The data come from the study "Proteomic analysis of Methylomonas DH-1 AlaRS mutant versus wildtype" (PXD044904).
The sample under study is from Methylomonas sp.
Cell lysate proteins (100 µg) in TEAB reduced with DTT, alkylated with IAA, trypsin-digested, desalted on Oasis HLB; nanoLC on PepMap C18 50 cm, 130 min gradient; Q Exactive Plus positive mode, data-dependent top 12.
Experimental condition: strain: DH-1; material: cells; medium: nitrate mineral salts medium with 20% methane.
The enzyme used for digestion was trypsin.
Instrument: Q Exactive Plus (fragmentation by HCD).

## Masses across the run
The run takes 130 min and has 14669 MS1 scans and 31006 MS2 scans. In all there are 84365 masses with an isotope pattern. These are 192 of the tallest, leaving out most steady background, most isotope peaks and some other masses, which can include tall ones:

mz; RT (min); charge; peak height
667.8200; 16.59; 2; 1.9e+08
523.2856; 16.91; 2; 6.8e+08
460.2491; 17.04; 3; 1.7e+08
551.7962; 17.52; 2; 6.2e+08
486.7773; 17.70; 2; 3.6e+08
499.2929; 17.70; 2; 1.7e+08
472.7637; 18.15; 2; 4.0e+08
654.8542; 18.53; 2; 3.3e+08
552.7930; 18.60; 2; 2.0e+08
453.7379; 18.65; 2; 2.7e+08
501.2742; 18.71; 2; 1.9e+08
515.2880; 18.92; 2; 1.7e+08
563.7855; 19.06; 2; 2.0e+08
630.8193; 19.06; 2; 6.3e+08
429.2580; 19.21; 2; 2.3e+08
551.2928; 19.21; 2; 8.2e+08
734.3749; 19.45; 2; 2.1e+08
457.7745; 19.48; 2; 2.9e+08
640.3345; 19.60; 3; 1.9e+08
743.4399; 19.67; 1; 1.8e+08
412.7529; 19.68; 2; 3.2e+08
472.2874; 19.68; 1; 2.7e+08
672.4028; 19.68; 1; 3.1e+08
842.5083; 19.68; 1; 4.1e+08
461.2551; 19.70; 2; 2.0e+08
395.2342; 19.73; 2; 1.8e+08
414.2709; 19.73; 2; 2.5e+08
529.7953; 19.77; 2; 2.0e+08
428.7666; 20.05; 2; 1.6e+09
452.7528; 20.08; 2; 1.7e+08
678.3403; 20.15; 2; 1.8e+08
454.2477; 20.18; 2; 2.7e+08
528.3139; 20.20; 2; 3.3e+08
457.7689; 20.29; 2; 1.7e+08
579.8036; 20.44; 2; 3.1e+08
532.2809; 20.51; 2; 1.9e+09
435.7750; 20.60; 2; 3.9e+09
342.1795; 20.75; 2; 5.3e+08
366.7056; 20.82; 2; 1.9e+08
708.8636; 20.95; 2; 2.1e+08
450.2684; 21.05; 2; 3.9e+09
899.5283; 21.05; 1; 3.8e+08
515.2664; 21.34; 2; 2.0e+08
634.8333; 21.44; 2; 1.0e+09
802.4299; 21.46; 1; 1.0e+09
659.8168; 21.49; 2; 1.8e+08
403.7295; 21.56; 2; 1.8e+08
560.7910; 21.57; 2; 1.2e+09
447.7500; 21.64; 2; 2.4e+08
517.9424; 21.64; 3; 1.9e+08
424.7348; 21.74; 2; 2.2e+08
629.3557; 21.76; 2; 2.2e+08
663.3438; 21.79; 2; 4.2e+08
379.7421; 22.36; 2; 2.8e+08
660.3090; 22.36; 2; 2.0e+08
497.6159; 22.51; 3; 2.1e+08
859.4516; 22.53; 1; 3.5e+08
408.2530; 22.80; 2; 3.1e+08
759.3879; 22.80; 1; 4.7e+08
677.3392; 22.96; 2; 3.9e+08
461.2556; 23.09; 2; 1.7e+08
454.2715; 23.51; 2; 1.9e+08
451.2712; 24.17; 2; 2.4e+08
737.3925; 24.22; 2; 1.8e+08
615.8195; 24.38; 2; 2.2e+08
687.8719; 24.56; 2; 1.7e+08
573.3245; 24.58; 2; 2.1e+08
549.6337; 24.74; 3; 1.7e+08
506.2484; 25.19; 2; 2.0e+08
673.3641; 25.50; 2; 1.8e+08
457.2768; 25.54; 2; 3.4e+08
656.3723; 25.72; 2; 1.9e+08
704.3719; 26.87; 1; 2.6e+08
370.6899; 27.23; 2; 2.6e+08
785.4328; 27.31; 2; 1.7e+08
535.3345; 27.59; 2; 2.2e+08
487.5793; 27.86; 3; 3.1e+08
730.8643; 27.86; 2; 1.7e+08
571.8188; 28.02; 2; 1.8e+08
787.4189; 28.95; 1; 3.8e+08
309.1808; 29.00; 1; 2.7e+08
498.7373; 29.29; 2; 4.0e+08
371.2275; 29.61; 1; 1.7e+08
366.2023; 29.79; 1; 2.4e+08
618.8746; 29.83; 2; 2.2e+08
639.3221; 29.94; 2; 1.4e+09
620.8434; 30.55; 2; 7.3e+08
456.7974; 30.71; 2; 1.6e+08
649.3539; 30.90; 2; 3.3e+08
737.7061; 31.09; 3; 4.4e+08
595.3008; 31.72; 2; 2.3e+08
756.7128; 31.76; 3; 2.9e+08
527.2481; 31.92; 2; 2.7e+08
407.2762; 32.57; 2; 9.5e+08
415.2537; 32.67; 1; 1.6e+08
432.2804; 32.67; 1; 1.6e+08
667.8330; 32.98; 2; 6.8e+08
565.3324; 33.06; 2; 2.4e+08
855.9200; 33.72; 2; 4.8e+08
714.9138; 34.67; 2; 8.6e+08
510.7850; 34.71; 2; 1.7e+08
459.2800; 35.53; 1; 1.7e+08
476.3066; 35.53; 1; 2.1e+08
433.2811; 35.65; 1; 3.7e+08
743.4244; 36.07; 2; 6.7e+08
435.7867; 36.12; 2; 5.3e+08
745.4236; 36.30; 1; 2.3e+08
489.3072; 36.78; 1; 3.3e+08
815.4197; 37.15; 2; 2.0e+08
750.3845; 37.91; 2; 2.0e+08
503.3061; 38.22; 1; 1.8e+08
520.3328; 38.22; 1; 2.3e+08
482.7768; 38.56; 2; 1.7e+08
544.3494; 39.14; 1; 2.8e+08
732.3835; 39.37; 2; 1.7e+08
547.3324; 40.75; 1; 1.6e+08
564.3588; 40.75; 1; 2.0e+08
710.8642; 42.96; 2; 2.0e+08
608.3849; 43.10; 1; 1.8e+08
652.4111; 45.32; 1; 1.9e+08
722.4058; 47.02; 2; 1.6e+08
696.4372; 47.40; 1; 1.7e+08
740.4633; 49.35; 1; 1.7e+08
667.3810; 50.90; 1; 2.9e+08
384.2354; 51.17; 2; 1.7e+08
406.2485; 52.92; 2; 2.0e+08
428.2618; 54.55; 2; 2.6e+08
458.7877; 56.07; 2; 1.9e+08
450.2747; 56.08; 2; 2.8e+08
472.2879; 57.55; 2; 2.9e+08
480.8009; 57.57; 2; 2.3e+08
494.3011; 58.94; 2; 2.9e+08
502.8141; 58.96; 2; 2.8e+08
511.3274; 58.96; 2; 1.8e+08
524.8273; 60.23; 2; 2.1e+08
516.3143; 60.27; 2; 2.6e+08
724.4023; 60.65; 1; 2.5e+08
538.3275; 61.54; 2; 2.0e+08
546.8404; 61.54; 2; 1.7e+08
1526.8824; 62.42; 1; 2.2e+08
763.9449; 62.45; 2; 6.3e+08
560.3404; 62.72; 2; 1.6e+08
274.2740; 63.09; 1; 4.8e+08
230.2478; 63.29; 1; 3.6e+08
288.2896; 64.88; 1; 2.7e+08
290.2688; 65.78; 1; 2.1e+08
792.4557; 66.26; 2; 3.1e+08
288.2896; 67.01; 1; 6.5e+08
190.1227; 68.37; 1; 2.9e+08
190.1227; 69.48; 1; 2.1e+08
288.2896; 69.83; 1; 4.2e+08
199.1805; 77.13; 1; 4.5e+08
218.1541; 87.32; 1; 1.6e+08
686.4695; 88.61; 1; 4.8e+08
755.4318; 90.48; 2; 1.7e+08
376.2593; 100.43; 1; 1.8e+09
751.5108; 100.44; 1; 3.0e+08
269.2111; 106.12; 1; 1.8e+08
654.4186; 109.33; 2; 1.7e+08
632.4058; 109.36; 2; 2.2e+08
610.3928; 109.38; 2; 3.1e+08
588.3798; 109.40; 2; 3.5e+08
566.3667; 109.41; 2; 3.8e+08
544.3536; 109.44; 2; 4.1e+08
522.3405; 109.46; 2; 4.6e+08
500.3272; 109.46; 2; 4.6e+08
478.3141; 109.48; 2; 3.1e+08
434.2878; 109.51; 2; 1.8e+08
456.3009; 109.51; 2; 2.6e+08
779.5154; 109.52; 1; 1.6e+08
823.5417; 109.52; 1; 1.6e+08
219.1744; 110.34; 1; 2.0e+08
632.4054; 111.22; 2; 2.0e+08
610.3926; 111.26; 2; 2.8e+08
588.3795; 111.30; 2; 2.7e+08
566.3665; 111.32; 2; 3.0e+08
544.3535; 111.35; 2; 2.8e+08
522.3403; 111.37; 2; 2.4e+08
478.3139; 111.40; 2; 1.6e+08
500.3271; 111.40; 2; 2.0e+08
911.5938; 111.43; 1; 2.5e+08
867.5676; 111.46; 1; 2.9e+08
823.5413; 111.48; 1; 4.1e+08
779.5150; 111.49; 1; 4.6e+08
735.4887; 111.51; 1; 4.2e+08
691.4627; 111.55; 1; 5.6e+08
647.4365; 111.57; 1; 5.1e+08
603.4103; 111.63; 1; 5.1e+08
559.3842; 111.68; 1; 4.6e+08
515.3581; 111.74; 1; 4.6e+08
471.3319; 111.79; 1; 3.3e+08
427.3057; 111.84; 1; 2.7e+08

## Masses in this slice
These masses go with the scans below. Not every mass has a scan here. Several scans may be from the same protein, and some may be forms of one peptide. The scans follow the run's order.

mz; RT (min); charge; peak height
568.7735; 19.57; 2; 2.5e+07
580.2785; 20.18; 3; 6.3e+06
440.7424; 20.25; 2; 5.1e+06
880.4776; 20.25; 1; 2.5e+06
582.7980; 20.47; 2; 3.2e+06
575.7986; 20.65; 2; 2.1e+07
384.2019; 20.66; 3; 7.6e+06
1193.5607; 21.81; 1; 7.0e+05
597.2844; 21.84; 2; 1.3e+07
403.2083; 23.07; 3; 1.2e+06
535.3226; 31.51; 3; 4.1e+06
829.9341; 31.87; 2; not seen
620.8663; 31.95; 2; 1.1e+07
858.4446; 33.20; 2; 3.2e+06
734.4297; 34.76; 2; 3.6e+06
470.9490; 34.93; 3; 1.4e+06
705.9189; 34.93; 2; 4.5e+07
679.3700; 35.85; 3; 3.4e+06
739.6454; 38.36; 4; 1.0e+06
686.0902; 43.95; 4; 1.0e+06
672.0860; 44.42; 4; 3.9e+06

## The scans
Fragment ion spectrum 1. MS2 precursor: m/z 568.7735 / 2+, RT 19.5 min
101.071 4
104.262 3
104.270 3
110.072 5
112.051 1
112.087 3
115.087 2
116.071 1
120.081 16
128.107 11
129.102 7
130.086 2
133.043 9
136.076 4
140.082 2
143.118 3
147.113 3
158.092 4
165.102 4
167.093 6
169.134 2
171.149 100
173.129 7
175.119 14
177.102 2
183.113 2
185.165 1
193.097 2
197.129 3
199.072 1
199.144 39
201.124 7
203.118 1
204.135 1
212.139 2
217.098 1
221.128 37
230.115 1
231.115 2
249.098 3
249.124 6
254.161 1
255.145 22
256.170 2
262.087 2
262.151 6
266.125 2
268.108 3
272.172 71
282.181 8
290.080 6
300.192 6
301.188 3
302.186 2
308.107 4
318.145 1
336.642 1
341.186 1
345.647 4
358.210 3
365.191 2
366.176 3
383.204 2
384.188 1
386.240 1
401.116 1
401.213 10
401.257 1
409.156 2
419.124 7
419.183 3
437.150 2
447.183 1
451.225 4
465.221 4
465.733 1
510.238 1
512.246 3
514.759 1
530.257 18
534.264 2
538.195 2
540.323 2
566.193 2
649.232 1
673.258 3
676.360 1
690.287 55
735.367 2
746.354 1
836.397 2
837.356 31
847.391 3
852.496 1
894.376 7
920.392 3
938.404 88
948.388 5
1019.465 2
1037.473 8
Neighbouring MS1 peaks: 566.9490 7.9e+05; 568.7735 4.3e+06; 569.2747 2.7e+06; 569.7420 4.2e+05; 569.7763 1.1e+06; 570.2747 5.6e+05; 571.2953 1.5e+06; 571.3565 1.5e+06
Interpreted peaks: 175.12 = y1+ +R, 272.17 = y2+ +P, 401.21 = y3+ +E, 530.26 = y4+ +E, 690.29 = y5+ +C[Carbamidomethyl], 345.65 = y5++, 837.36 = y6+ +F, 419.18 = y6++, 938.40 = y7+ +T, 1037.47 = y8+ +V, 199.14 = b2+ +VV, 300.19 = b3+ +T, 158.09 = y1-NH3+, 254.16 = y2-H2O+, 255.15 = y2-NH3+, 383.20 = y3-H2O+, 384.19 = y3-NH3+, 512.25 = y4-H2O+, 673.26 = y5-NH3+, 336.64 = y5-H2O++, 920.39 = y7-H2O+, 1019.47 = y8-H2O+, 510.24 = y8-H2O++, 282.18 = b3-H2O+, 171.15 = a2+, 173.13 = int(VT-CO), 183.11 = int(VT-H2O), 201.12 = int(VT), 221.13 = int(TF-CO), 231.12 = int(TF-H2O), 249.12 = int(TF), 262.09 = int(C[Carbamidomethyl]E-CO), 290.08 = int(C[Carbamidomethyl]E), 308.11 = int(FC[Carbamidomethyl]), 409.16 = int(TFC[Carbamidomethyl]), 419.12 = int(C[Carbamidomethyl]EE), 437.15 = int(FC[Carbamidomethyl]E), 538.20 = int(TFC[Carbamidomethyl]E), 566.19 = int(FC[Carbamidomethyl]EE), 112.09 = imm. R-NH3, 120.08 = imm. F, 133.04 = imm. C(cam)
Proposed sequence: VVTFC[Carbamidomethyl]EEPR
ID confidence: high, 99%
From: Nitrite reductase large subunit (A1356_00385, A0AA91I5J4, Methylomonas koyamae)

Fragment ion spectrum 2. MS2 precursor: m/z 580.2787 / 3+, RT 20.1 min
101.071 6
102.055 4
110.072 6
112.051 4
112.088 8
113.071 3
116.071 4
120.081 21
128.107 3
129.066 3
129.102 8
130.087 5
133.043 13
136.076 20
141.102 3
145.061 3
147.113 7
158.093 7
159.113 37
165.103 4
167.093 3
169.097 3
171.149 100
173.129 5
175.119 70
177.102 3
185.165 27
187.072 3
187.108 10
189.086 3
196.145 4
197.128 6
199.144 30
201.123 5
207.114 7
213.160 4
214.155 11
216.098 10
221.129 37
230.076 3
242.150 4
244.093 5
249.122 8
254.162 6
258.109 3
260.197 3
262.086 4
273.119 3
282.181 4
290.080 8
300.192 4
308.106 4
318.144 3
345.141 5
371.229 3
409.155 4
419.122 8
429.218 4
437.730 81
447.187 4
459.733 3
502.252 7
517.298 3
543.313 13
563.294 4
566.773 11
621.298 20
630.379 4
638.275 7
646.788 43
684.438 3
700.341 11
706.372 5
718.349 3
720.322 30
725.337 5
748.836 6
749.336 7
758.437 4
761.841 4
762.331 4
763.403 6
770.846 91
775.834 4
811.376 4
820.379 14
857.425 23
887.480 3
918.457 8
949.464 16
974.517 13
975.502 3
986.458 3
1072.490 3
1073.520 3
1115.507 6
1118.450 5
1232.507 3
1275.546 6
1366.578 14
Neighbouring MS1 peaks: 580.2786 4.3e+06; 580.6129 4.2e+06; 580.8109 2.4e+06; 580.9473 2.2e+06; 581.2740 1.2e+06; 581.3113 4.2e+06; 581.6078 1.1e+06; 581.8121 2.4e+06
Against scan 1, the neutral mass is about 602.28 Da heavier. The peaks in common include that scan's b2+, b3+ and y1+. Moved by the same mass, divided by the ion's charge: that scan's y5++ to 646.79 (y10++ here), y6++ to 720.32 (y11++ here).
Interpreted peaks: 175.12 = y1+ +R, 621.30 = y5+, 437.73 = y7++ +PR, 502.25 = y8++ +E, 566.77 = y9++ +E, 646.79 = y10++ +C[Carbamidomethyl], 720.32 = y11++ +F, 770.85 = y12++ +T, 820.38 = y13++ +V, 199.14 = b2+ +VV, 300.19 = b3+ +T, 158.09 = y1-NH3+, 273.12 = y2-NH3+, 857.43 = y7-NH3+, 429.22 = y7-NH3++, 1115.51 = y9-NH3+, 1275.55 = y10-NH3+, 638.28 = y10-NH3++, 761.84 = y12-H2O++, 762.33 = y12-NH3++, 811.38 = y13-H2O++, 282.18 = b3-H2O+, 171.15 = a2+, 141.10 = int(PA-CO), 169.10 = int(PA), 173.13 = int(VT-CO), 201.12 = int(VT), 221.13 = int(TF-CO), 249.12 = int(TF), 254.16 = int(PR), 262.09 = int(C[Carbamidomethyl]E-CO), 290.08 = int(C[Carbamidomethyl]E), 308.11 = int(FC[Carbamidomethyl]), 409.16 = int(TFC[Carbamidomethyl]), 419.12 = int(C[Carbamidomethyl]EE), 447.19 = int(PAYD), 700.34 = int(PRPAYD), 102.06 = imm. E, 112.09 = imm. R-NH3, 120.08 = imm. F, 133.04 = imm. C(cam), 136.08 = imm. Y
Proposed sequence: VVTFC[Carbamidomethyl]EEPRPAYDR
ID confidence: high, 99%
From: Nitrite reductase large subunit (A1356_00385, A0AA91I5J4, Methylomonas koyamae)

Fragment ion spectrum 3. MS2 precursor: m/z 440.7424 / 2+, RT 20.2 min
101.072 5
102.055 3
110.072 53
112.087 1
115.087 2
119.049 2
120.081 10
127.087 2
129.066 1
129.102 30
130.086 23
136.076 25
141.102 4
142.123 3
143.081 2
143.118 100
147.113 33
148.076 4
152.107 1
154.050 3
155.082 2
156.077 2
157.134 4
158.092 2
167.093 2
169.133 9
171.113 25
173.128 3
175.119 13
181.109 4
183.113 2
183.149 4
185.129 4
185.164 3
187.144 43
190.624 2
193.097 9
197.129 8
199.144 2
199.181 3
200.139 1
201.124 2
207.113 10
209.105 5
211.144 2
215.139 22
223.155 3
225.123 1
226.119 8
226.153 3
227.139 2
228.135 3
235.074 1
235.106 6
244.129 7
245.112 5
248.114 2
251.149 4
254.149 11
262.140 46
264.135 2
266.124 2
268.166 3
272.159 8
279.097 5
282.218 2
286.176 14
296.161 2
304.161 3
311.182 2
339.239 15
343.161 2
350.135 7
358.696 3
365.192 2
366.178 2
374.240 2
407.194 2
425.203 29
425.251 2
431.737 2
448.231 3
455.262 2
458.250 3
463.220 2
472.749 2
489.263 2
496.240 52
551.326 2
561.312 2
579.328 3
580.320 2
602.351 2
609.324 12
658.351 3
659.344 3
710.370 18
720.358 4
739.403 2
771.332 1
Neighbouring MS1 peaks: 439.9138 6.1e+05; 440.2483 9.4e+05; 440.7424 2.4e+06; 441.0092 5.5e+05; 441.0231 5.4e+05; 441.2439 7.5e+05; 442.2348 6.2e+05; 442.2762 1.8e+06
Interpreted peaks: 147.11 = y1+ +K, 262.14 = y2+ +D, 425.20 = y3+ +Y, 496.24 = y4+ +A, 609.32 = y5+ +I, 710.37 = y6+ +T, 171.11 = b2+ +GL, 272.16 = b3+ +T, 129.10 = y1-H2O+, 130.09 = y1-NH3+, 244.13 = y2-H2O+, 245.11 = y2-NH3+, 407.19 = y3-H2O+, 296.16 = y5-H2O++, 254.15 = b3-H2O+, 143.12 = a2+, 431.74 = prec-H2O++, 157.13 = int(IA-CO), 185.13 = int(IA), 187.14 = int(LT-CO), 197.13 = int(LT-H2O), 207.11 = int(AY-CO), 215.14 = int(LT), 235.11 = int(AY), 268.17 = int(TIA-H2O), 279.10 = int(YD), 286.18 = int(TIA), 350.14 = int(AYD), 463.22 = int(IAYD), 136.08 = imm. Y
Proposed sequence: GLTIAYDK
ID confidence: fairly high, 95%
From: Nitrite reductase large subunit (A1356_00385, A0AA91I5J4, Methylomonas koyamae)

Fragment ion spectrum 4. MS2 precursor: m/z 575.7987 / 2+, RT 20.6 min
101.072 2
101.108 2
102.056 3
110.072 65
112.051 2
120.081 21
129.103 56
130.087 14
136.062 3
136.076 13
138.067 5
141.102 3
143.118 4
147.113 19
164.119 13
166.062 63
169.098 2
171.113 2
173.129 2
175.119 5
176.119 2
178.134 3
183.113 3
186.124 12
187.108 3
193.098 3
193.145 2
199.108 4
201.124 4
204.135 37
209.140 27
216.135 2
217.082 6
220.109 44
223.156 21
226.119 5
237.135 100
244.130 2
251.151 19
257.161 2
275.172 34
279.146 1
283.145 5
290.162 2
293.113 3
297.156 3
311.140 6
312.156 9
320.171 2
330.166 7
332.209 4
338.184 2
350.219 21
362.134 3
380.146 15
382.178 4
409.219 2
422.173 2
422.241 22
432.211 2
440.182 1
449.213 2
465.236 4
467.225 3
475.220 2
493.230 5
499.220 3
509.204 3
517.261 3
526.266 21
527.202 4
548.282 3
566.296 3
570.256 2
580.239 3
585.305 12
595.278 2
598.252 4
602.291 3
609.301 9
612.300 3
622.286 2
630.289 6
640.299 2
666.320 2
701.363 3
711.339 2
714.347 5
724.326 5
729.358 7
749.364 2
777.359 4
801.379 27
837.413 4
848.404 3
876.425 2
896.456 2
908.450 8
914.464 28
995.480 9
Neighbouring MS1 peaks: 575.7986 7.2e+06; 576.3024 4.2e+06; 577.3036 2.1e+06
Interpreted peaks: 147.11 = y1+ +K, 204.14 = y2+ +G, 275.17 = y3+ +A, 422.24 = y4+ +F, 585.31 = y5+ +Y, 714.35 = y6+ +E, 801.38 = y7+ +S, 914.46 = y8+ +L, 526.27 = y9++ +H, 237.14 = b2+ +VH, 350.22 = b3+ +L, 566.30 = b5+ +SE, 729.36 = b6+ +Y, 876.43 = b7+ +F, 129.10 = y1-H2O+, 130.09 = y1-NH3+, 186.12 = y2-H2O+, 187.11 = y2-NH3+, 257.16 = y3-H2O+, 896.46 = y8-H2O+, 517.26 = y9-H2O++, 332.21 = b3-H2O+, 548.28 = b5-H2O+, 209.14 = a2+, 701.36 = a6+, 173.13 = int(LS-CO), 183.11 = int(LS-H2O), 201.12 = int(LS), 217.08 = int(SE), 223.16 = int(HL-CO), 251.15 = int(HL), 283.15 = int(YF-CO), 293.11 = int(EY), 311.14 = int(YF), 312.16 = int(LSE-H2O), 320.17 = int(HLS-H2O), 330.17 = int(LSE), 338.18 = int(HLS), 362.13 = int(SEY-H2O), 380.15 = int(SEY), 382.18 = int(YFA), 422.17 = int(EYF-H2O), 440.18 = int(EYF), 467.23 = int(HLSE), 493.23 = int(LSEY), 101.11 = imm. K, 102.06 = imm. E, 110.07 = imm. H, 120.08 = imm. F, 136.08 = imm. Y
Proposed sequence: VHLSEYFAGK
ID confidence: high, 99%
From: Nitrite reductase large subunit (A1356_00385, A0AA91I5J4, Methylomonas koyamae)

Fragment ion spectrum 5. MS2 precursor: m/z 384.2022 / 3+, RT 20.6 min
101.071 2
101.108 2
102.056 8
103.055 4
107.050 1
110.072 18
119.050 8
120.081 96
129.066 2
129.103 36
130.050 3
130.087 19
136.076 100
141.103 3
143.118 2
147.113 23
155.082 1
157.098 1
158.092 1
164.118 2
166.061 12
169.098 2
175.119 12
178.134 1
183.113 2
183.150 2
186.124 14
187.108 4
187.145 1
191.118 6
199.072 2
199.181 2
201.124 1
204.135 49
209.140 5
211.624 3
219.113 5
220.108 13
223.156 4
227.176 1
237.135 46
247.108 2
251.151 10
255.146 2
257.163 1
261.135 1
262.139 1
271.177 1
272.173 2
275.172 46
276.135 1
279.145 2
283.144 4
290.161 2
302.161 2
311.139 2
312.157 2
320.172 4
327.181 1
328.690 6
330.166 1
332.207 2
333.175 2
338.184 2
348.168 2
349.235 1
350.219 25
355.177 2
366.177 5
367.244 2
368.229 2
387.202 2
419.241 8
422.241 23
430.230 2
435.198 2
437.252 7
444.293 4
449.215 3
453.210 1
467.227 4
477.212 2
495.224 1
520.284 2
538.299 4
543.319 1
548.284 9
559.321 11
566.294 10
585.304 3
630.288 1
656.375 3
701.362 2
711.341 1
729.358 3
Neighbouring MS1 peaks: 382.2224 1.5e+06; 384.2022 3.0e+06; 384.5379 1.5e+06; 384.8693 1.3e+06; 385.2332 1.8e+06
Same neutral mass as scan 4, at another charge and at about the same time. The peaks in common include that scan's b3+, b5+, b6+, y1+, y2+, y3+, y4+ and y5+.
Interpreted peaks: 147.11 = y1+ +K, 204.14 = y2+ +G, 275.17 = y3+ +A, 422.24 = y4+ +F, 211.62 = y4++, 585.30 = y5+ +Y, 237.14 = b2+ +VH, 350.22 = b3+ +L, 437.25 = b4+ +S, 566.29 = b5+ +E, 729.36 = b6+ +Y, 129.10 = y1-H2O+, 130.09 = y1-NH3+, 186.12 = y2-H2O+, 187.11 = y2-NH3+, 257.16 = y3-H2O+, 332.21 = b3-H2O+, 419.24 = b4-H2O+, 548.28 = b5-H2O+, 711.34 = b6-H2O+, 209.14 = a2+, 538.30 = a5+, 701.36 = a6+, 101.07 = int(AG-CO), 129.07 = int(AG), 183.11 = int(LS-H2O), 191.12 = int(FA-CO), 201.12 = int(LS), 219.11 = int(FA), 223.16 = int(HL-CO), 251.15 = int(HL), 276.14 = int(FAG), 283.14 = int(YF-CO), 311.14 = int(YF), 312.16 = int(LSE-H2O), 320.17 = int(HLS-H2O), 330.17 = int(LSE), 338.18 = int(HLS), 467.23 = int(HLSE), 101.11 = imm. K, 102.06 = imm. E, 110.07 = imm. H, 120.08 = imm. F, 136.08 = imm. Y
Proposed sequence: VHLSEYFAGK
ID confidence: high, 99%
From: Nitrite reductase large subunit (A1356_00385, A0AA91I5J4, Methylomonas koyamae)

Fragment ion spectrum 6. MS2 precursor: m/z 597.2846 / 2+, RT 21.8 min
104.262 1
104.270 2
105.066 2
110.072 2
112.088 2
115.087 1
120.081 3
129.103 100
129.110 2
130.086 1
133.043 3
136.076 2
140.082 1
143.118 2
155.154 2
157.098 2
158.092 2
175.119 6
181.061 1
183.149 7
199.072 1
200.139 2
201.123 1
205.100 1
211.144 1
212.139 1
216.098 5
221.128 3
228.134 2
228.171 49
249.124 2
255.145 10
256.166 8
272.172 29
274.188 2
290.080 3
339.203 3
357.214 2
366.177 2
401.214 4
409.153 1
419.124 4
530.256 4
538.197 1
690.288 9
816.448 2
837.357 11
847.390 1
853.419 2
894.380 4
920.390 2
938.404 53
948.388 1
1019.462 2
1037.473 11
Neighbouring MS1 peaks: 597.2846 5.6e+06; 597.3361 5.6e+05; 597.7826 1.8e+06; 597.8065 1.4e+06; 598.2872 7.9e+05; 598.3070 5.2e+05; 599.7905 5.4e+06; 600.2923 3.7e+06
Against scan 1, the neutral mass is about 57.02 Da heavier. Recurring here: that scan's y1+, y2+, y3+, y4+, y5+, y6+, y7+ and y8+. Moved by the same mass: scan 1's b2+ to 256.17, b3+ to 357.21.
Interpreted peaks: 175.12 = y1+ +R, 272.17 = y2+ +P, 401.21 = y3+ +E, 530.26 = y4+ +E, 690.29 = y5+ +C[Carbamidomethyl], 837.36 = y6+ +F, 938.40 = y7+ +T, 1037.47 = y8+ +V, 157.10 = b1+ +[Carbamidomethyl]-V, 256.17 = b2+ +V, 357.21 = b3+ +T, 158.09 = y1-NH3+, 255.15 = y2-NH3+, 920.39 = y7-H2O+, 339.20 = b3-H2O+, 129.10 = a1+, 228.17 = a2+, 201.12 = int(VT), 221.13 = int(TF-CO), 249.12 = int(TF), 290.08 = int(C[Carbamidomethyl]E), 409.15 = int(TFC[Carbamidomethyl]), 419.12 = int(C[Carbamidomethyl]EE), 538.20 = int(TFC[Carbamidomethyl]E), 112.09 = imm. R-NH3, 120.08 = imm. F, 133.04 = imm. C(cam)
Proposed sequence: [Carbamidomethyl]-VVTFC[Carbamidomethyl]EEPR
ID confidence: fairly high, 85%
From: Nitrite reductase large subunit (A1356_00385, A0AA91I5J4, Methylomonas koyamae)

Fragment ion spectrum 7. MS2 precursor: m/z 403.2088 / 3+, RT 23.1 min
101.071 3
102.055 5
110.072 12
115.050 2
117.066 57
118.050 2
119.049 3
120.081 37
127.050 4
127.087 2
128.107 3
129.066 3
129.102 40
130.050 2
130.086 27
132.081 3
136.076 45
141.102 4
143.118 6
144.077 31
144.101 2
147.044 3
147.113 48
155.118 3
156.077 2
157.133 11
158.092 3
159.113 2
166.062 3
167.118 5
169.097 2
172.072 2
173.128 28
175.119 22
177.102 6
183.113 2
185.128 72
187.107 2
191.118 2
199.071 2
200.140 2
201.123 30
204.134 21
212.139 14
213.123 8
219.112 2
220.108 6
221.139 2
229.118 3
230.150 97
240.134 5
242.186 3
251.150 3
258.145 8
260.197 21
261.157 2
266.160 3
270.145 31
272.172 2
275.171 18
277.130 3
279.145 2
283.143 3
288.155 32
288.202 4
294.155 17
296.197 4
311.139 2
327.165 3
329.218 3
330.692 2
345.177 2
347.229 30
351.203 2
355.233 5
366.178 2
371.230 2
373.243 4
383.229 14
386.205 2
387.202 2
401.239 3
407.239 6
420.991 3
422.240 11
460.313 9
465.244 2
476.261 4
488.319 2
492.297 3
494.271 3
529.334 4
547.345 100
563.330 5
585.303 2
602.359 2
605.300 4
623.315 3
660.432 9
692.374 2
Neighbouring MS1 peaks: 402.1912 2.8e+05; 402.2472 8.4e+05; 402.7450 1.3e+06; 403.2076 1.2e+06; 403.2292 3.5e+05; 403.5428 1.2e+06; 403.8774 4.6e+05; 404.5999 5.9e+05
Interpreted peaks: 147.11 = y1+ +K, 204.13 = y2+ +G, 275.17 = y3+ +A, 422.24 = y4+ +F, 585.30 = y5+ +Y, 294.16 = b2+ +[Carbamidomethyl]-VH, 407.24 = b3+ +L, 494.27 = b4+ +S, 623.32 = b5+ +E, 130.09 = y1-NH3+, 187.11 = y2-NH3+, 258.15 = y3-NH3+, 476.26 = b4-H2O+, 605.30 = b5-H2O+, 129.10 = a1+, 266.16 = a2+, 102.06 = imm. E, 110.07 = imm. H, 120.08 = imm. F, 136.08 = imm. Y
Proposed sequence: [Carbamidomethyl]-VHLSEYFAGK
ID confidence: low, 40%
Other contenders: VH[Carbamidomethyl]LSEYFAGK [very low, 35%]
From: Nitrite reductase large subunit (A1356_00385, A0AA91I5J4, Methylomonas koyamae), if the peptide is right

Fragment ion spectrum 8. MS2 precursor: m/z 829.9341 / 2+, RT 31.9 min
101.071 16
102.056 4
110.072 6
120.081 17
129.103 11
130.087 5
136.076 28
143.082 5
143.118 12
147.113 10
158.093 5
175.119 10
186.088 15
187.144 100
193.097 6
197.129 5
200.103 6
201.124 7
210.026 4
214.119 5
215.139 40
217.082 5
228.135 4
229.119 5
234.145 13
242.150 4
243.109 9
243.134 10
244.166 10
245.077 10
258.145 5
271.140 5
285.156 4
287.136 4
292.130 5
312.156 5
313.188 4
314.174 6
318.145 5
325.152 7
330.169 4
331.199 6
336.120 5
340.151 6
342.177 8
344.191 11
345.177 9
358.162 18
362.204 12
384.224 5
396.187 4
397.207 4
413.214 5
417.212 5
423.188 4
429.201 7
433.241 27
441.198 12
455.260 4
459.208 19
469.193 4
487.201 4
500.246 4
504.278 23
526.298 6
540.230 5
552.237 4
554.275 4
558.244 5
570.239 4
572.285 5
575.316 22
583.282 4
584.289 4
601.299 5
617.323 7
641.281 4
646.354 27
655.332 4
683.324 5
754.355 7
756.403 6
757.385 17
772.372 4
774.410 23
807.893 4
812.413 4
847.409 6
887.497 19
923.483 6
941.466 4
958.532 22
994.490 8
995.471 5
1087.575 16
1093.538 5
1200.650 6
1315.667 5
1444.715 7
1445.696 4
Interpreted peaks: 147.11 = y1+ +K, 234.15 = y2+ +S, 362.20 = y3+ +Q, 433.24 = y4+ +A, 504.28 = y5+ +A, 575.32 = y6+ +A, 646.35 = y7+ +A, 774.41 = y8+ +Q, 887.50 = y9+ +I, 958.53 = y10+ +A, 1087.58 = y11+ +E, 1200.65 = y12+ +L, 1444.72 = y14+ +ED, 215.14 = b2+ +TI, 459.21 = b4+ +ED, 772.37 = b7+ +LEA, 129.10 = y1-H2O+, 130.09 = y1-NH3+, 344.19 = y3-H2O+, 345.18 = y3-NH3+, 756.40 = y8-H2O+, 757.39 = y8-NH3+, 197.13 = b2-H2O+, 441.20 = b4-H2O+, 683.32 = b6-H2O+, 754.36 = b7-H2O+, 187.14 = a2+, 143.08 = int(AA), 200.10 = int(QA), 201.12 = int(DL-CO), 214.12 = int(AAA), 217.08 = int(ED-CO), 229.12 = int(DL), 242.15 = int(IQ), 243.13 = int(IE), 245.08 = int(ED), 271.14 = int(QAA), 285.16 = int(AAAA), 287.14 = int(AQS), 313.19 = int(AIQ), 314.17 = int(LEA), 340.15 = int(IED-H2O), 342.18 = int(QAAA), 358.16 = int(IED), 384.22 = int(AIQA), 429.20 = int(DLEA), 487.20 = int(EDLE), 101.07 = imm. Q, 102.06 = imm. E
Proposed sequence: TIEDLEAIQAAAAQSK
ID confidence: high, 99%
From: Nitrite reductase large subunit (A1356_00385, A0AA91I5J4, Methylomonas koyamae)

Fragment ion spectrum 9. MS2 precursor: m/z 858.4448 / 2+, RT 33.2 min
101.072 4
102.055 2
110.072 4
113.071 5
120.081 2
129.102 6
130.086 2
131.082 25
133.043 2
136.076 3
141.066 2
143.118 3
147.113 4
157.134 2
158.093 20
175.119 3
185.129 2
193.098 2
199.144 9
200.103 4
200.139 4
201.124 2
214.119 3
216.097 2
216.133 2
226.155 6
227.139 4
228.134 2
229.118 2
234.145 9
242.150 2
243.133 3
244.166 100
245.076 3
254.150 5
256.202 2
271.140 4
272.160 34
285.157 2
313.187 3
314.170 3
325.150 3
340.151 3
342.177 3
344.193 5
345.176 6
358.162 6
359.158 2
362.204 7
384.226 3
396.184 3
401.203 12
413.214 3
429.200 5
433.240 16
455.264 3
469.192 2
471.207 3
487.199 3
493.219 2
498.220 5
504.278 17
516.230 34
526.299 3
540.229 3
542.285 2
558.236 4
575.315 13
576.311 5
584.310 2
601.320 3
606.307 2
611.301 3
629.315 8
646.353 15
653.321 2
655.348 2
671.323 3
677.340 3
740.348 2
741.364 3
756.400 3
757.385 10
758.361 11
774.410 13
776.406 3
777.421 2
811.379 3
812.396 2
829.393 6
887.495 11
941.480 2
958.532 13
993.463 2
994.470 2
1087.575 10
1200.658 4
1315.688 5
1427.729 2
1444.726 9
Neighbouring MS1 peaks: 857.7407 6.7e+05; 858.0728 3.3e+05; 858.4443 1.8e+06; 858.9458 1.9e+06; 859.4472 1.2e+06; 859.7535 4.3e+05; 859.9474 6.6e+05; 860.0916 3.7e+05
Relative to scan 8, this peptide measures about 57.02 Da heavier. Shared peaks include that scan's y6+, y7+, y8+, y9+, y10+, y11+, y12+ and y14+. Shifted by that mass: that scan's b2+ to 272.16, b4+ to 516.23, b7+ to 829.39.
Interpreted peaks: 147.11 = y1+ +K, 234.15 = y2+ +S, 362.20 = y3+ +Q, 433.24 = y4+ +A, 504.28 = y5+ +A, 575.32 = y6+ +A, 646.35 = y7+ +A, 774.41 = y8+ +Q, 887.50 = y9+ +I, 958.53 = y10+ +A, 1087.58 = y11+ +E, 1200.66 = y12+ +L, 1315.69 = y13+ +D, 1444.73 = y14+ +E, 272.16 = b2+ +[Carbamidomethyl]-TI, 401.20 = b3+ +E, 516.23 = b4+ +D, 629.32 = b5+ +L, 758.36 = b6+ +E, 829.39 = b7+ +A, 129.10 = y1-H2O+, 130.09 = y1-NH3+, 216.13 = y2-H2O+, 344.19 = y3-H2O+, 345.18 = y3-NH3+, 756.40 = y8-H2O+, 757.39 = y8-NH3+, 254.15 = b2-H2O+, 498.22 = b4-H2O+, 611.30 = b5-H2O+, 740.35 = b6-H2O+, 811.38 = b7-H2O+, 131.08 = a1+, 244.17 = a2+, 601.32 = a5+, 157.13 = int(AI-CO), 185.13 = int(AI), 200.10 = int(QA), 201.12 = int(DL-CO), 214.12 = int(AAA), 216.10 = int(QS), 229.12 = int(DL), 242.15 = int(IQ), 243.13 = int(IE), 245.08 = int(ED), 271.14 = int(QAA), 285.16 = int(AAAA), 313.19 = int(AIQ), 314.17 = int(LEA), 340.15 = int(IED-H2O), 342.18 = int(QAAA), 358.16 = int(IED), 384.23 = int(AIQA), 429.20 = int(DLEA), 101.07 = imm. Q, 102.06 = imm. E
Proposed sequence: [Carbamidomethyl]-TIEDLEAIQAAAAQSK
ID confidence: medium, 70%
From: Nitrite reductase large subunit (A1356_00385, A0AA91I5J4, Methylomonas koyamae), if the peptide is right

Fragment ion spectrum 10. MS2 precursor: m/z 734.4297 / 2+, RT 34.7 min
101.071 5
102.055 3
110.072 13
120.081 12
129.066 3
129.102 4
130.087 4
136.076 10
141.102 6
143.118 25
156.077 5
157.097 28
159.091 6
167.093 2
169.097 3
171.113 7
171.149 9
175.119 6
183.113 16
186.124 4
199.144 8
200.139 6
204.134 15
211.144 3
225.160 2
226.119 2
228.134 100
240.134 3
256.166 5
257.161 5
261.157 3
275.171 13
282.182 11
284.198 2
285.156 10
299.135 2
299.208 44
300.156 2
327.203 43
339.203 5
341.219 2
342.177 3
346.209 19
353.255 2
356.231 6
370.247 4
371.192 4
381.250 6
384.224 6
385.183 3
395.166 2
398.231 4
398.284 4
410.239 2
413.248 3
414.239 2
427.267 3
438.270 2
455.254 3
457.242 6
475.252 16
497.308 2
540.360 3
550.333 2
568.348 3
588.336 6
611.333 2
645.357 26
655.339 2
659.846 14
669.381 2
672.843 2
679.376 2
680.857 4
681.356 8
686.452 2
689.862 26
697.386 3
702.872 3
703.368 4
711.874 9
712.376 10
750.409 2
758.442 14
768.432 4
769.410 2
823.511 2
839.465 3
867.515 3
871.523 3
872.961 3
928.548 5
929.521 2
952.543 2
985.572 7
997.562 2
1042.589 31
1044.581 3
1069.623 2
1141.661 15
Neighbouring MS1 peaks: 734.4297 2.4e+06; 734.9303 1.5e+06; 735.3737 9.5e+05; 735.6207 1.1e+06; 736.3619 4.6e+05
Interpreted peaks: no assignments
Proposed sequence: no peptide assigned

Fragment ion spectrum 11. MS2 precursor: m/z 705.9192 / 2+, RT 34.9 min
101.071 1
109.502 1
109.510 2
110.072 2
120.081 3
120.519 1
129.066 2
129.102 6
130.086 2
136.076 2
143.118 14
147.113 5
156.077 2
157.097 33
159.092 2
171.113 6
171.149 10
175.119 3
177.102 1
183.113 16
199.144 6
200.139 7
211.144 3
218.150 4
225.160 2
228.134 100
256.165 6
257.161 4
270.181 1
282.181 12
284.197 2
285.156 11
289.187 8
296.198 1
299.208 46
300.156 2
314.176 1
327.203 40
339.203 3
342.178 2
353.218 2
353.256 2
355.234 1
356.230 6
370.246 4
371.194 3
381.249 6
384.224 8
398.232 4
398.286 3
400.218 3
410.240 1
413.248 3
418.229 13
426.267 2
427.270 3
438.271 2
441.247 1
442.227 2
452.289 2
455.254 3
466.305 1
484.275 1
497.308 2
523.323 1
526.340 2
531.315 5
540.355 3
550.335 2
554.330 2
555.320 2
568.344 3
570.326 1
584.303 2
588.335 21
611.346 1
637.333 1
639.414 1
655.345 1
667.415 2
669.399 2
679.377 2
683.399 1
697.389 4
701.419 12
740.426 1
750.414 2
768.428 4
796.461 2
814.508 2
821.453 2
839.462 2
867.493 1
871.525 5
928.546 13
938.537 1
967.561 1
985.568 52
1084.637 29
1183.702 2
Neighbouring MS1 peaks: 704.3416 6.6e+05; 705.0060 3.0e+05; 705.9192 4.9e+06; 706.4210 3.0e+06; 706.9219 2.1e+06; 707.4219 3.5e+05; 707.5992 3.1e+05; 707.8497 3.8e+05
Interpreted peaks: 147.11 = y1+ +K, 218.15 = y2+ +A, 289.19 = y3+ +A, 418.23 = y4+ +E, 531.32 = y5+ +L, 588.34 = y6+ +G, 701.42 = y7+ +L, 814.51 = y8+ +L, 871.53 = y9+ +G, 928.55 = y10+ +G, 985.57 = y11+ +G, 1084.64 = y12+ +V, 1183.70 = y13+ +V, 157.10 = b2+ +VG, 228.13 = b3+ +A, 327.20 = b4+ +V, 426.27 = b5+ +V, 130.09 = y1-NH3+, 400.22 = y4-H2O+, 570.33 = y6-H2O+, 967.56 = y11-H2O+, 129.10 = a2+, 200.14 = a3+, 299.21 = a4+, 101.07 = int(GA-CO), 129.07 = int(GA), 143.12 = int(AV-CO), 171.11 = int(AV), 171.15 = int(VV-CO), 199.14 = int(VV), 256.17 = int(VVG), 270.18 = int(AVV), 284.20 = int(GLL), 285.16 = int(GGGL), 300.16 = int(GLE), 371.19 = int(GLEA)
Proposed sequence: VGAVVGGGLLGLEAAK
ID confidence: high, 99%
From: Nitrite reductase large subunit (A1356_00385, A0AA91I5J4, Methylomonas koyamae)

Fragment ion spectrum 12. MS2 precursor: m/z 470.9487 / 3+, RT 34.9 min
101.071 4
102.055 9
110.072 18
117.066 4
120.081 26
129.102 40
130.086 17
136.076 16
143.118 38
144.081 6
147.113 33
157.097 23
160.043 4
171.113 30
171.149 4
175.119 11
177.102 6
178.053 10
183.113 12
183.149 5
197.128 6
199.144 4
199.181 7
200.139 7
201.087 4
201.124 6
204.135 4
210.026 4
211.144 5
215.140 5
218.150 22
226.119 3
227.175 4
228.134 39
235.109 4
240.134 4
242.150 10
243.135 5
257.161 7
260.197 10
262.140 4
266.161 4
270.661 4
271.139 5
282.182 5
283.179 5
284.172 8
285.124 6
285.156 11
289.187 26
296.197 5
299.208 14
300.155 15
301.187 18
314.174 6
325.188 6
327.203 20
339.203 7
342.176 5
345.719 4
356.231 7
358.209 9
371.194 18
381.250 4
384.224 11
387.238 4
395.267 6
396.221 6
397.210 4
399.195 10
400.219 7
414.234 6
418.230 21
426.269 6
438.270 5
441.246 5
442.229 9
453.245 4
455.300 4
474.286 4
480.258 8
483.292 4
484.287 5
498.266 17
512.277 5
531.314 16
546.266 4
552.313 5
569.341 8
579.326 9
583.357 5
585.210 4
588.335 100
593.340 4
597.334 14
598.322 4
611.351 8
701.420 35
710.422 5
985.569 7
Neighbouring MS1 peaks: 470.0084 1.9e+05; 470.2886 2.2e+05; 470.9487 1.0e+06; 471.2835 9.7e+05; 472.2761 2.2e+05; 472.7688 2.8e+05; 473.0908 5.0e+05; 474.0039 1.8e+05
The same neutral mass as scan 11, at another charge and at about the same time. Shared peaks include that scan's y1+, y2+, y3+, y4+, y5+, y6+, y7+ and y11+.
Interpreted peaks: 147.11 = y1+ +K, 218.15 = y2+ +A, 289.19 = y3+ +A, 418.23 = y4+ +E, 531.31 = y5+ +L, 266.16 = y5++, 588.34 = y6+ +G, 701.42 = y7+ +L, 985.57 = y11+, 157.10 = b2+ +VG, 228.13 = b3+ +A, 327.20 = b4+ +V, 426.27 = b5+ +V, 483.29 = b6+ +G, 597.33 = b8+ +GG, 710.42 = b9+ +L, 130.09 = y1-NH3+, 201.12 = y2-NH3+, 400.22 = y4-H2O+, 484.29 = y11-H2O++, 583.36 = y13-H2O++, 579.33 = b8-H2O+, 129.10 = a2+, 200.14 = a3+, 299.21 = a4+, 455.30 = a6+, 569.34 = a8+, 143.12 = int(AV-CO), 171.11 = int(AV), 171.15 = int(VV-CO), 199.14 = int(VV), 199.18 = int(LL-CO), 201.09 = int(EA), 215.14 = int(LE-CO), 227.18 = int(LL), 243.14 = int(LE), 271.14 = int(VGGG), 285.16 = int(GGGL), 300.16 = int(GLE), 314.17 = int(LEA), 371.19 = int(GLEA), 102.06 = imm. E
Proposed sequence: VGAVVGGGLLGLEAAK
ID confidence: high, 99%
From: Nitrite reductase large subunit (A1356_00385, A0AA91I5J4, Methylomonas koyamae)

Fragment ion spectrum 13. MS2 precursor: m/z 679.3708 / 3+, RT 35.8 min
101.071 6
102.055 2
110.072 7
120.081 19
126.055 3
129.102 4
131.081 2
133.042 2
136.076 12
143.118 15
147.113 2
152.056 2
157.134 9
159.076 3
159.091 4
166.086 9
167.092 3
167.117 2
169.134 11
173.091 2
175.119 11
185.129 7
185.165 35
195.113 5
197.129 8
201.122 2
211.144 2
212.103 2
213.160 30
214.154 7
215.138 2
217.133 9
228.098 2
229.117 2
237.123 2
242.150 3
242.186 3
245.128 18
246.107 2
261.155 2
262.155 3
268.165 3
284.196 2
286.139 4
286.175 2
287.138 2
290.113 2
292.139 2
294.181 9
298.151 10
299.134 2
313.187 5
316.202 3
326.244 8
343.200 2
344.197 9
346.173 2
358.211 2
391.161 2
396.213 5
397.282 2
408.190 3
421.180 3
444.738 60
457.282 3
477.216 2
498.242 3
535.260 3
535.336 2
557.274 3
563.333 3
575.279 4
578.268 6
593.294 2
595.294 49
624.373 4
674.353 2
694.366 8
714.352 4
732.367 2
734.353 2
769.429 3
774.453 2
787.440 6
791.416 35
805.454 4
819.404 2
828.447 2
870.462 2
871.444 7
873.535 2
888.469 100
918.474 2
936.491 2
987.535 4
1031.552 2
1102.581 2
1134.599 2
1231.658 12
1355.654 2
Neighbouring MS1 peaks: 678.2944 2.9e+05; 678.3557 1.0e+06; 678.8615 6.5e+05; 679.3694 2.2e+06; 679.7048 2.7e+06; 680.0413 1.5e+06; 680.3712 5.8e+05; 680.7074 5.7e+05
Interpreted peaks: 175.12 = y1+ +R, 498.24 = y4+ +GHE, 595.29 = y5+ +P, 298.15 = y5++, 694.37 = y6+ +V, 791.42 = y7+ +P, 396.21 = y7++, 888.47 = y8+ +P, 444.74 = y8++, 987.54 = y9+ +V, 1134.60 = y10+ +F, 1231.66 = y11+ +P, 213.16 = b2+ +LV, 326.24 = b3+ +L, 397.28 = b4+ +A, 287.14 = y2-NH3+, 578.27 = y5-NH3+, 870.46 = y8-H2O+, 871.44 = y8-NH3+, 624.37 = b7-H2O+, 787.44 = b8-H2O+, 1031.55 = b10-H2O+, 185.17 = a2+, 131.08 = int(TG-CO), 157.13 = int(LA-CO), 159.08 = int(TG), 167.12 = int(PP-CO), 169.13 = int(VP-CO), 173.09 = int(AT), 185.13 = int(LA), 195.11 = int(PP), 197.13 = int(VP), 217.13 = int(PF-CO), 228.10 = int(TGS-H2O), 245.13 = int(PF), 246.11 = int(TGS), 268.17 = int(LAT-H2O), 284.20 = int(VLA), 286.18 = int(LAT), 292.14 = int(PGH), 294.18 = int(VPP), 343.20 = int(LATG), 344.20 = int(PFV), 408.19 = int(YPF), 421.18 = int(PGHE), 102.06 = imm. E, 110.07 = imm. H, 120.08 = imm. F, 136.08 = imm. Y
Proposed sequence: LVLATGSYPFVPPVPGHER
ID confidence: high, 99%
From: Nitrite reductase large subunit (A1356_00385, A0AA91I5J4, Methylomonas koyamae)

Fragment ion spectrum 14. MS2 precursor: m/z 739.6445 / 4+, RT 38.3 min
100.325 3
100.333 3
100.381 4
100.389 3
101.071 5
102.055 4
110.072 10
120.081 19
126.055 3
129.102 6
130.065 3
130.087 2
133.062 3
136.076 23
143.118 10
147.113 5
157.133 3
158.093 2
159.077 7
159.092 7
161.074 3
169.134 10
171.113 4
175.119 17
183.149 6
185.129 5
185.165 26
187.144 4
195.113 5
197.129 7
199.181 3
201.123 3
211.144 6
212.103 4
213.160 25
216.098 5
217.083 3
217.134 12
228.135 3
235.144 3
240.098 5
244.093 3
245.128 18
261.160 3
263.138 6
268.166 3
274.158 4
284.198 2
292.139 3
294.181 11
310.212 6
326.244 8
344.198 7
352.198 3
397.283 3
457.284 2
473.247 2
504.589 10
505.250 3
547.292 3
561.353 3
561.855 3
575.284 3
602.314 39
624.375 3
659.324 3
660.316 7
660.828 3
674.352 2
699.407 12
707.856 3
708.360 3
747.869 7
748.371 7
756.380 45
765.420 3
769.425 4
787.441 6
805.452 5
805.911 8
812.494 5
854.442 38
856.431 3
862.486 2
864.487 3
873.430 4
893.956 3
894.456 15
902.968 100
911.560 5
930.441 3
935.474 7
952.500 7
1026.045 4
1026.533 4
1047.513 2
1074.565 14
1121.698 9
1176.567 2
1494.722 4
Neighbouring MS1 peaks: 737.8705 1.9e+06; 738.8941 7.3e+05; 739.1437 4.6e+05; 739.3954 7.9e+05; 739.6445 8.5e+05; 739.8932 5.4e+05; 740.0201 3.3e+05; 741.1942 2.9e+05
Interpreted peaks: 175.12 = y1+ +R, 935.47 = y7+, 707.86 = y11++, 756.38 = y12++ +P, 504.59 = y12+++, 805.91 = y13++ +V, 854.44 = y14++ +P, 902.97 = y15++ +P, 602.31 = y15+++, 952.50 = y16++ +V, 1026.05 = y17++ +F, 1074.57 = y18++ +P, 213.16 = b2+ +LV, 326.24 = b3+ +L, 397.28 = b4+ +A, 805.45 = b8+, 158.09 = y1-NH3+, 1494.72 = y12-NH3+, 747.87 = y12-NH3++, 893.96 = y15-H2O++, 894.46 = y15-NH3++, 624.38 = b7-H2O+, 787.44 = b8-H2O+, 185.17 = a2+, 157.13 = int(LA-CO), 159.08 = int(TG), 169.13 = int(VP-CO), 185.13 = int(LA), 195.11 = int(PP), 197.13 = int(VP), 217.13 = int(PF-CO), 235.14 = int(VY-CO), 245.13 = int(PF), 263.14 = int(VY), 284.20 = int(VLA), 292.14 = int(PGH), 294.18 = int(VPP), 344.20 = int(PFV), 101.07 = imm. Q, 102.06 = imm. E, 110.07 = imm. H, 120.08 = imm. F, 136.08 = imm. Y, 708.36 = y11++ M+1, 748.37 = y12-NH3++ M+1
Proposed sequence: LVLATGSYPFVPPVPGHERPQC[Carbamidomethyl]LVYR via the M+3 peak
ID confidence: high, 99%
From: Nitrite reductase large subunit (A1356_00385, A0AA91I5J4, Methylomonas koyamae)

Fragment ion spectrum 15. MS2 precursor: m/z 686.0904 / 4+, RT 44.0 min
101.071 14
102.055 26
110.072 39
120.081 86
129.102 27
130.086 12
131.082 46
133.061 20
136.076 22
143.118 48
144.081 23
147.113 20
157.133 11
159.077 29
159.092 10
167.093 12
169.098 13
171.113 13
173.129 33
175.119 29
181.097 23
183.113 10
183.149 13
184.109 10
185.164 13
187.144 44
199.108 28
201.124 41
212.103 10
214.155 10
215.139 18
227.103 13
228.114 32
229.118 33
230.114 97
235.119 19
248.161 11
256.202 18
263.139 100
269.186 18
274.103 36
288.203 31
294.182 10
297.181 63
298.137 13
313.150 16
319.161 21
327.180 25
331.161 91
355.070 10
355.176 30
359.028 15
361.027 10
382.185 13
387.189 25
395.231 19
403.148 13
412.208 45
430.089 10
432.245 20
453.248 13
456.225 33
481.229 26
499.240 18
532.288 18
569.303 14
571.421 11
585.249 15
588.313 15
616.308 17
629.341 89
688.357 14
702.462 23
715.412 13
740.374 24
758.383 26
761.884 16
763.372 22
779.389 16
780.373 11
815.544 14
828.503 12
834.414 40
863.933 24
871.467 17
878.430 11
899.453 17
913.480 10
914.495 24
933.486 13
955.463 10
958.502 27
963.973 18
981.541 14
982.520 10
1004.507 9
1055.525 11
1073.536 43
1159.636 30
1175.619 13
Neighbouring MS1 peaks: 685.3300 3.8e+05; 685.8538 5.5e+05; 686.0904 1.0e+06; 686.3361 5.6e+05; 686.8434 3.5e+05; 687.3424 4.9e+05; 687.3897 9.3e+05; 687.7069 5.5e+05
Interpreted peaks: 147.11 = y1+ +K, 319.16 = y3+ +GD, 432.25 = y4+ +L, 569.30 = y5+ +H, 981.54 = y9+, 1175.62 = y10+ +H[Carbamidomethyl], 588.31 = y10++, 688.36 = y12++ +AE, 761.88 = y13++ +F, 863.93 = y15++ +GF, 899.45 = y16++ +A, 963.97 = y17++ +E, 159.08 = b2+ +SA, 403.15 = b4+ +ED, 129.10 = y1-H2O+, 130.09 = y1-NH3+, 955.46 = y17-NH3++, 1004.51 = y18-H2O++, 585.25 = b6-H2O+, 131.08 = a2+, 102.06 = imm. E, 110.07 = imm. H, 120.08 = imm. F
Proposed sequence: SAEDLSLVEAGFFAEH[Carbamidomethyl]GIEIHLGDK
ID confidence: medium, 65%
From: Nitrite reductase large subunit (A1356_00385, A0AA91I5J4, Methylomonas koyamae), if the peptide is right

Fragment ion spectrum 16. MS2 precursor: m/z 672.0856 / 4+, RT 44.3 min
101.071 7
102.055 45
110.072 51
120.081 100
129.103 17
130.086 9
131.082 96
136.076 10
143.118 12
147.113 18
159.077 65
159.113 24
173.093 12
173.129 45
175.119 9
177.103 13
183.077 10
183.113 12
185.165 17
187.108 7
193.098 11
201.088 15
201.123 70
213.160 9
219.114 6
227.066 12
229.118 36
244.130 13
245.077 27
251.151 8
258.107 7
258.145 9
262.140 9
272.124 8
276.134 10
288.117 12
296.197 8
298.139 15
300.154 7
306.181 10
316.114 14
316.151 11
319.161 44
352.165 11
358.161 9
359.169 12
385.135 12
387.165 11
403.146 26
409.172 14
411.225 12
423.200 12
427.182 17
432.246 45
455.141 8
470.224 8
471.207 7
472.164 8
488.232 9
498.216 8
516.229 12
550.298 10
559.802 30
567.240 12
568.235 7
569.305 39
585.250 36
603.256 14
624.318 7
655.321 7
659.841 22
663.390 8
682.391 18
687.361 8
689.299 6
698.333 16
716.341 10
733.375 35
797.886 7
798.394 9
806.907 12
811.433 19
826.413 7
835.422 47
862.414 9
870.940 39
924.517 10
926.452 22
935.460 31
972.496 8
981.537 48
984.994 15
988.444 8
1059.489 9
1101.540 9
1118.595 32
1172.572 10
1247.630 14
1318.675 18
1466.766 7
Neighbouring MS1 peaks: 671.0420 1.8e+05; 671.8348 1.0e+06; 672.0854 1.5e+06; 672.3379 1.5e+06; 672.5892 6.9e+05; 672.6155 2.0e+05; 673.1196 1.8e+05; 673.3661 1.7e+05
Interpreted peaks: 147.11 = y1+ +K, 262.14 = y2+ +D, 319.16 = y3+ +G, 432.25 = y4+ +L, 569.31 = y5+ +H, 682.39 = y6+ +I, 811.43 = y7+ +E, 924.52 = y8+ +I, 981.54 = y9+ +G, 1118.60 = y10+ +H, 559.80 = y10++, 1247.63 = y11+ +E, 624.32 = y11++, 1318.68 = y12+ +A, 659.84 = y12++, 733.38 = y13++ +F, 806.91 = y14++ +F, 835.42 = y15++ +G, 870.94 = y16++ +A, 935.46 = y17++ +E, 984.99 = y18++ +V, 159.08 = b2+ +SA, 288.12 = b3+ +E, 403.15 = b4+ +D, 516.23 = b5+ +L, 603.26 = b6+ +S, 716.34 = b7+ +L, 129.10 = y1-H2O+, 130.09 = y1-NH3+, 244.13 = y2-H2O+, 798.39 = y14-NH3++, 826.41 = y15-H2O++, 385.14 = b4-H2O+, 498.22 = b5-H2O+, 585.25 = b6-H2O+, 698.33 = b7-H2O+, 926.45 = b9-H2O+, 131.08 = a2+, 488.23 = a5+, 173.09 = int(AE-CO), 173.13 = int(LS-CO), 183.08 = int(AE-H2O), 183.11 = int(LS-H2O), 185.17 = int(LV-CO), 201.09 = int(AE), 201.12 = int(LS), 213.16 = int(LV), 219.11 = int(FA), 227.07 = int(ED-H2O), 229.12 = int(DL), 245.08 = int(ED), 251.15 = int(IH), 258.11 = int(EAG), 276.13 = int(AGF), 298.14 = int(DLS-H2O), 300.15 = int(VEA), 316.11 = int(AED), 316.15 = int(DLS), 352.17 = int(GFF), 358.16 = int(EDL), 423.20 = int(AGFF), 102.06 = imm. E, 110.07 = imm. H, 120.08 = imm. F
Proposed sequence: SAEDLSLVEAGFFAEHGIEIHLGDK via the M+1 peak
ID confidence: high, 99%
From: Nitrite reductase large subunit (A1356_00385, A0AA91I5J4, Methylomonas koyamae)

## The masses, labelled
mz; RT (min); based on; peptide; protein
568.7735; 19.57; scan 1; VVTFC[Carbamidomethyl]EEPR; Nitrite reductase large subunit (A0AA91I5J4)
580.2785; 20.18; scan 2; VVTFC[Carbamidomethyl]EEPRPAYDR; Nitrite reductase large subunit (A0AA91I5J4)
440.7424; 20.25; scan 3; GLTIAYDK; Nitrite reductase large subunit (A0AA91I5J4)
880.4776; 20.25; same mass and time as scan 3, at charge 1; GLTIAYDK; Nitrite reductase large subunit (A0AA91I5J4)
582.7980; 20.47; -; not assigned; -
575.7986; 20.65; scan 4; VHLSEYFAGK; Nitrite reductase large subunit (A0AA91I5J4)
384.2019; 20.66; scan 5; VHLSEYFAGK; Nitrite reductase large subunit (A0AA91I5J4)
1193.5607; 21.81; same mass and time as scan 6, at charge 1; [Carbamidomethyl]-VVTFC[Carbamidomethyl]EEPR; Nitrite reductase large subunit (A0AA91I5J4)
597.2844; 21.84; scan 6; [Carbamidomethyl]-VVTFC[Carbamidomethyl]EEPR; Nitrite reductase large subunit (A0AA91I5J4)
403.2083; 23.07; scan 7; [Carbamidomethyl]-VHLSEYFAGK (only a guess); Nitrite reductase large subunit (A0AA91I5J4), if the peptide is right
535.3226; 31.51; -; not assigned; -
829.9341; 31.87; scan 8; TIEDLEAIQAAAAQSK; Nitrite reductase large subunit (A0AA91I5J4)
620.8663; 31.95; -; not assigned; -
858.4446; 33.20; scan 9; [Carbamidomethyl]-TIEDLEAIQAAAAQSK (uncertain); Nitrite reductase large subunit (A0AA91I5J4), if the peptide is right
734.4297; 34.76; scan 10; not assigned; -
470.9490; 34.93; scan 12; VGAVVGGGLLGLEAAK; Nitrite reductase large subunit (A0AA91I5J4)
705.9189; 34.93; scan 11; VGAVVGGGLLGLEAAK; Nitrite reductase large subunit (A0AA91I5J4)
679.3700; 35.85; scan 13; LVLATGSYPFVPPVPGHER; Nitrite reductase large subunit (A0AA91I5J4)
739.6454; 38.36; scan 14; LVLATGSYPFVPPVPGHERPQC[Carbamidomethyl]LVYR via the M+3 peak; Nitrite reductase large subunit (A0AA91I5J4)
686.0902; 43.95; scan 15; SAEDLSLVEAGFFAEH[Carbamidomethyl]GIEIHLGDK (uncertain); Nitrite reductase large subunit (A0AA91I5J4), if the peptide is right
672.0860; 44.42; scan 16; SAEDLSLVEAGFFAEHGIEIHLGDK via the M+1 peak; Nitrite reductase large subunit (A0AA91I5J4)

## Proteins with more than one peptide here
- Scans 1, 2, 3, 4, 5, 6, 8, 11, 12, 13, 14 and 16: 9 peptides of Nitrite reductase large subunit (A1356_00385, A0AA91I5J4, Methylomonas koyamae). These scans cover residues 34-82 and 98-163 of its 846 residues. Scans 7, 9 and 15 may belong here too.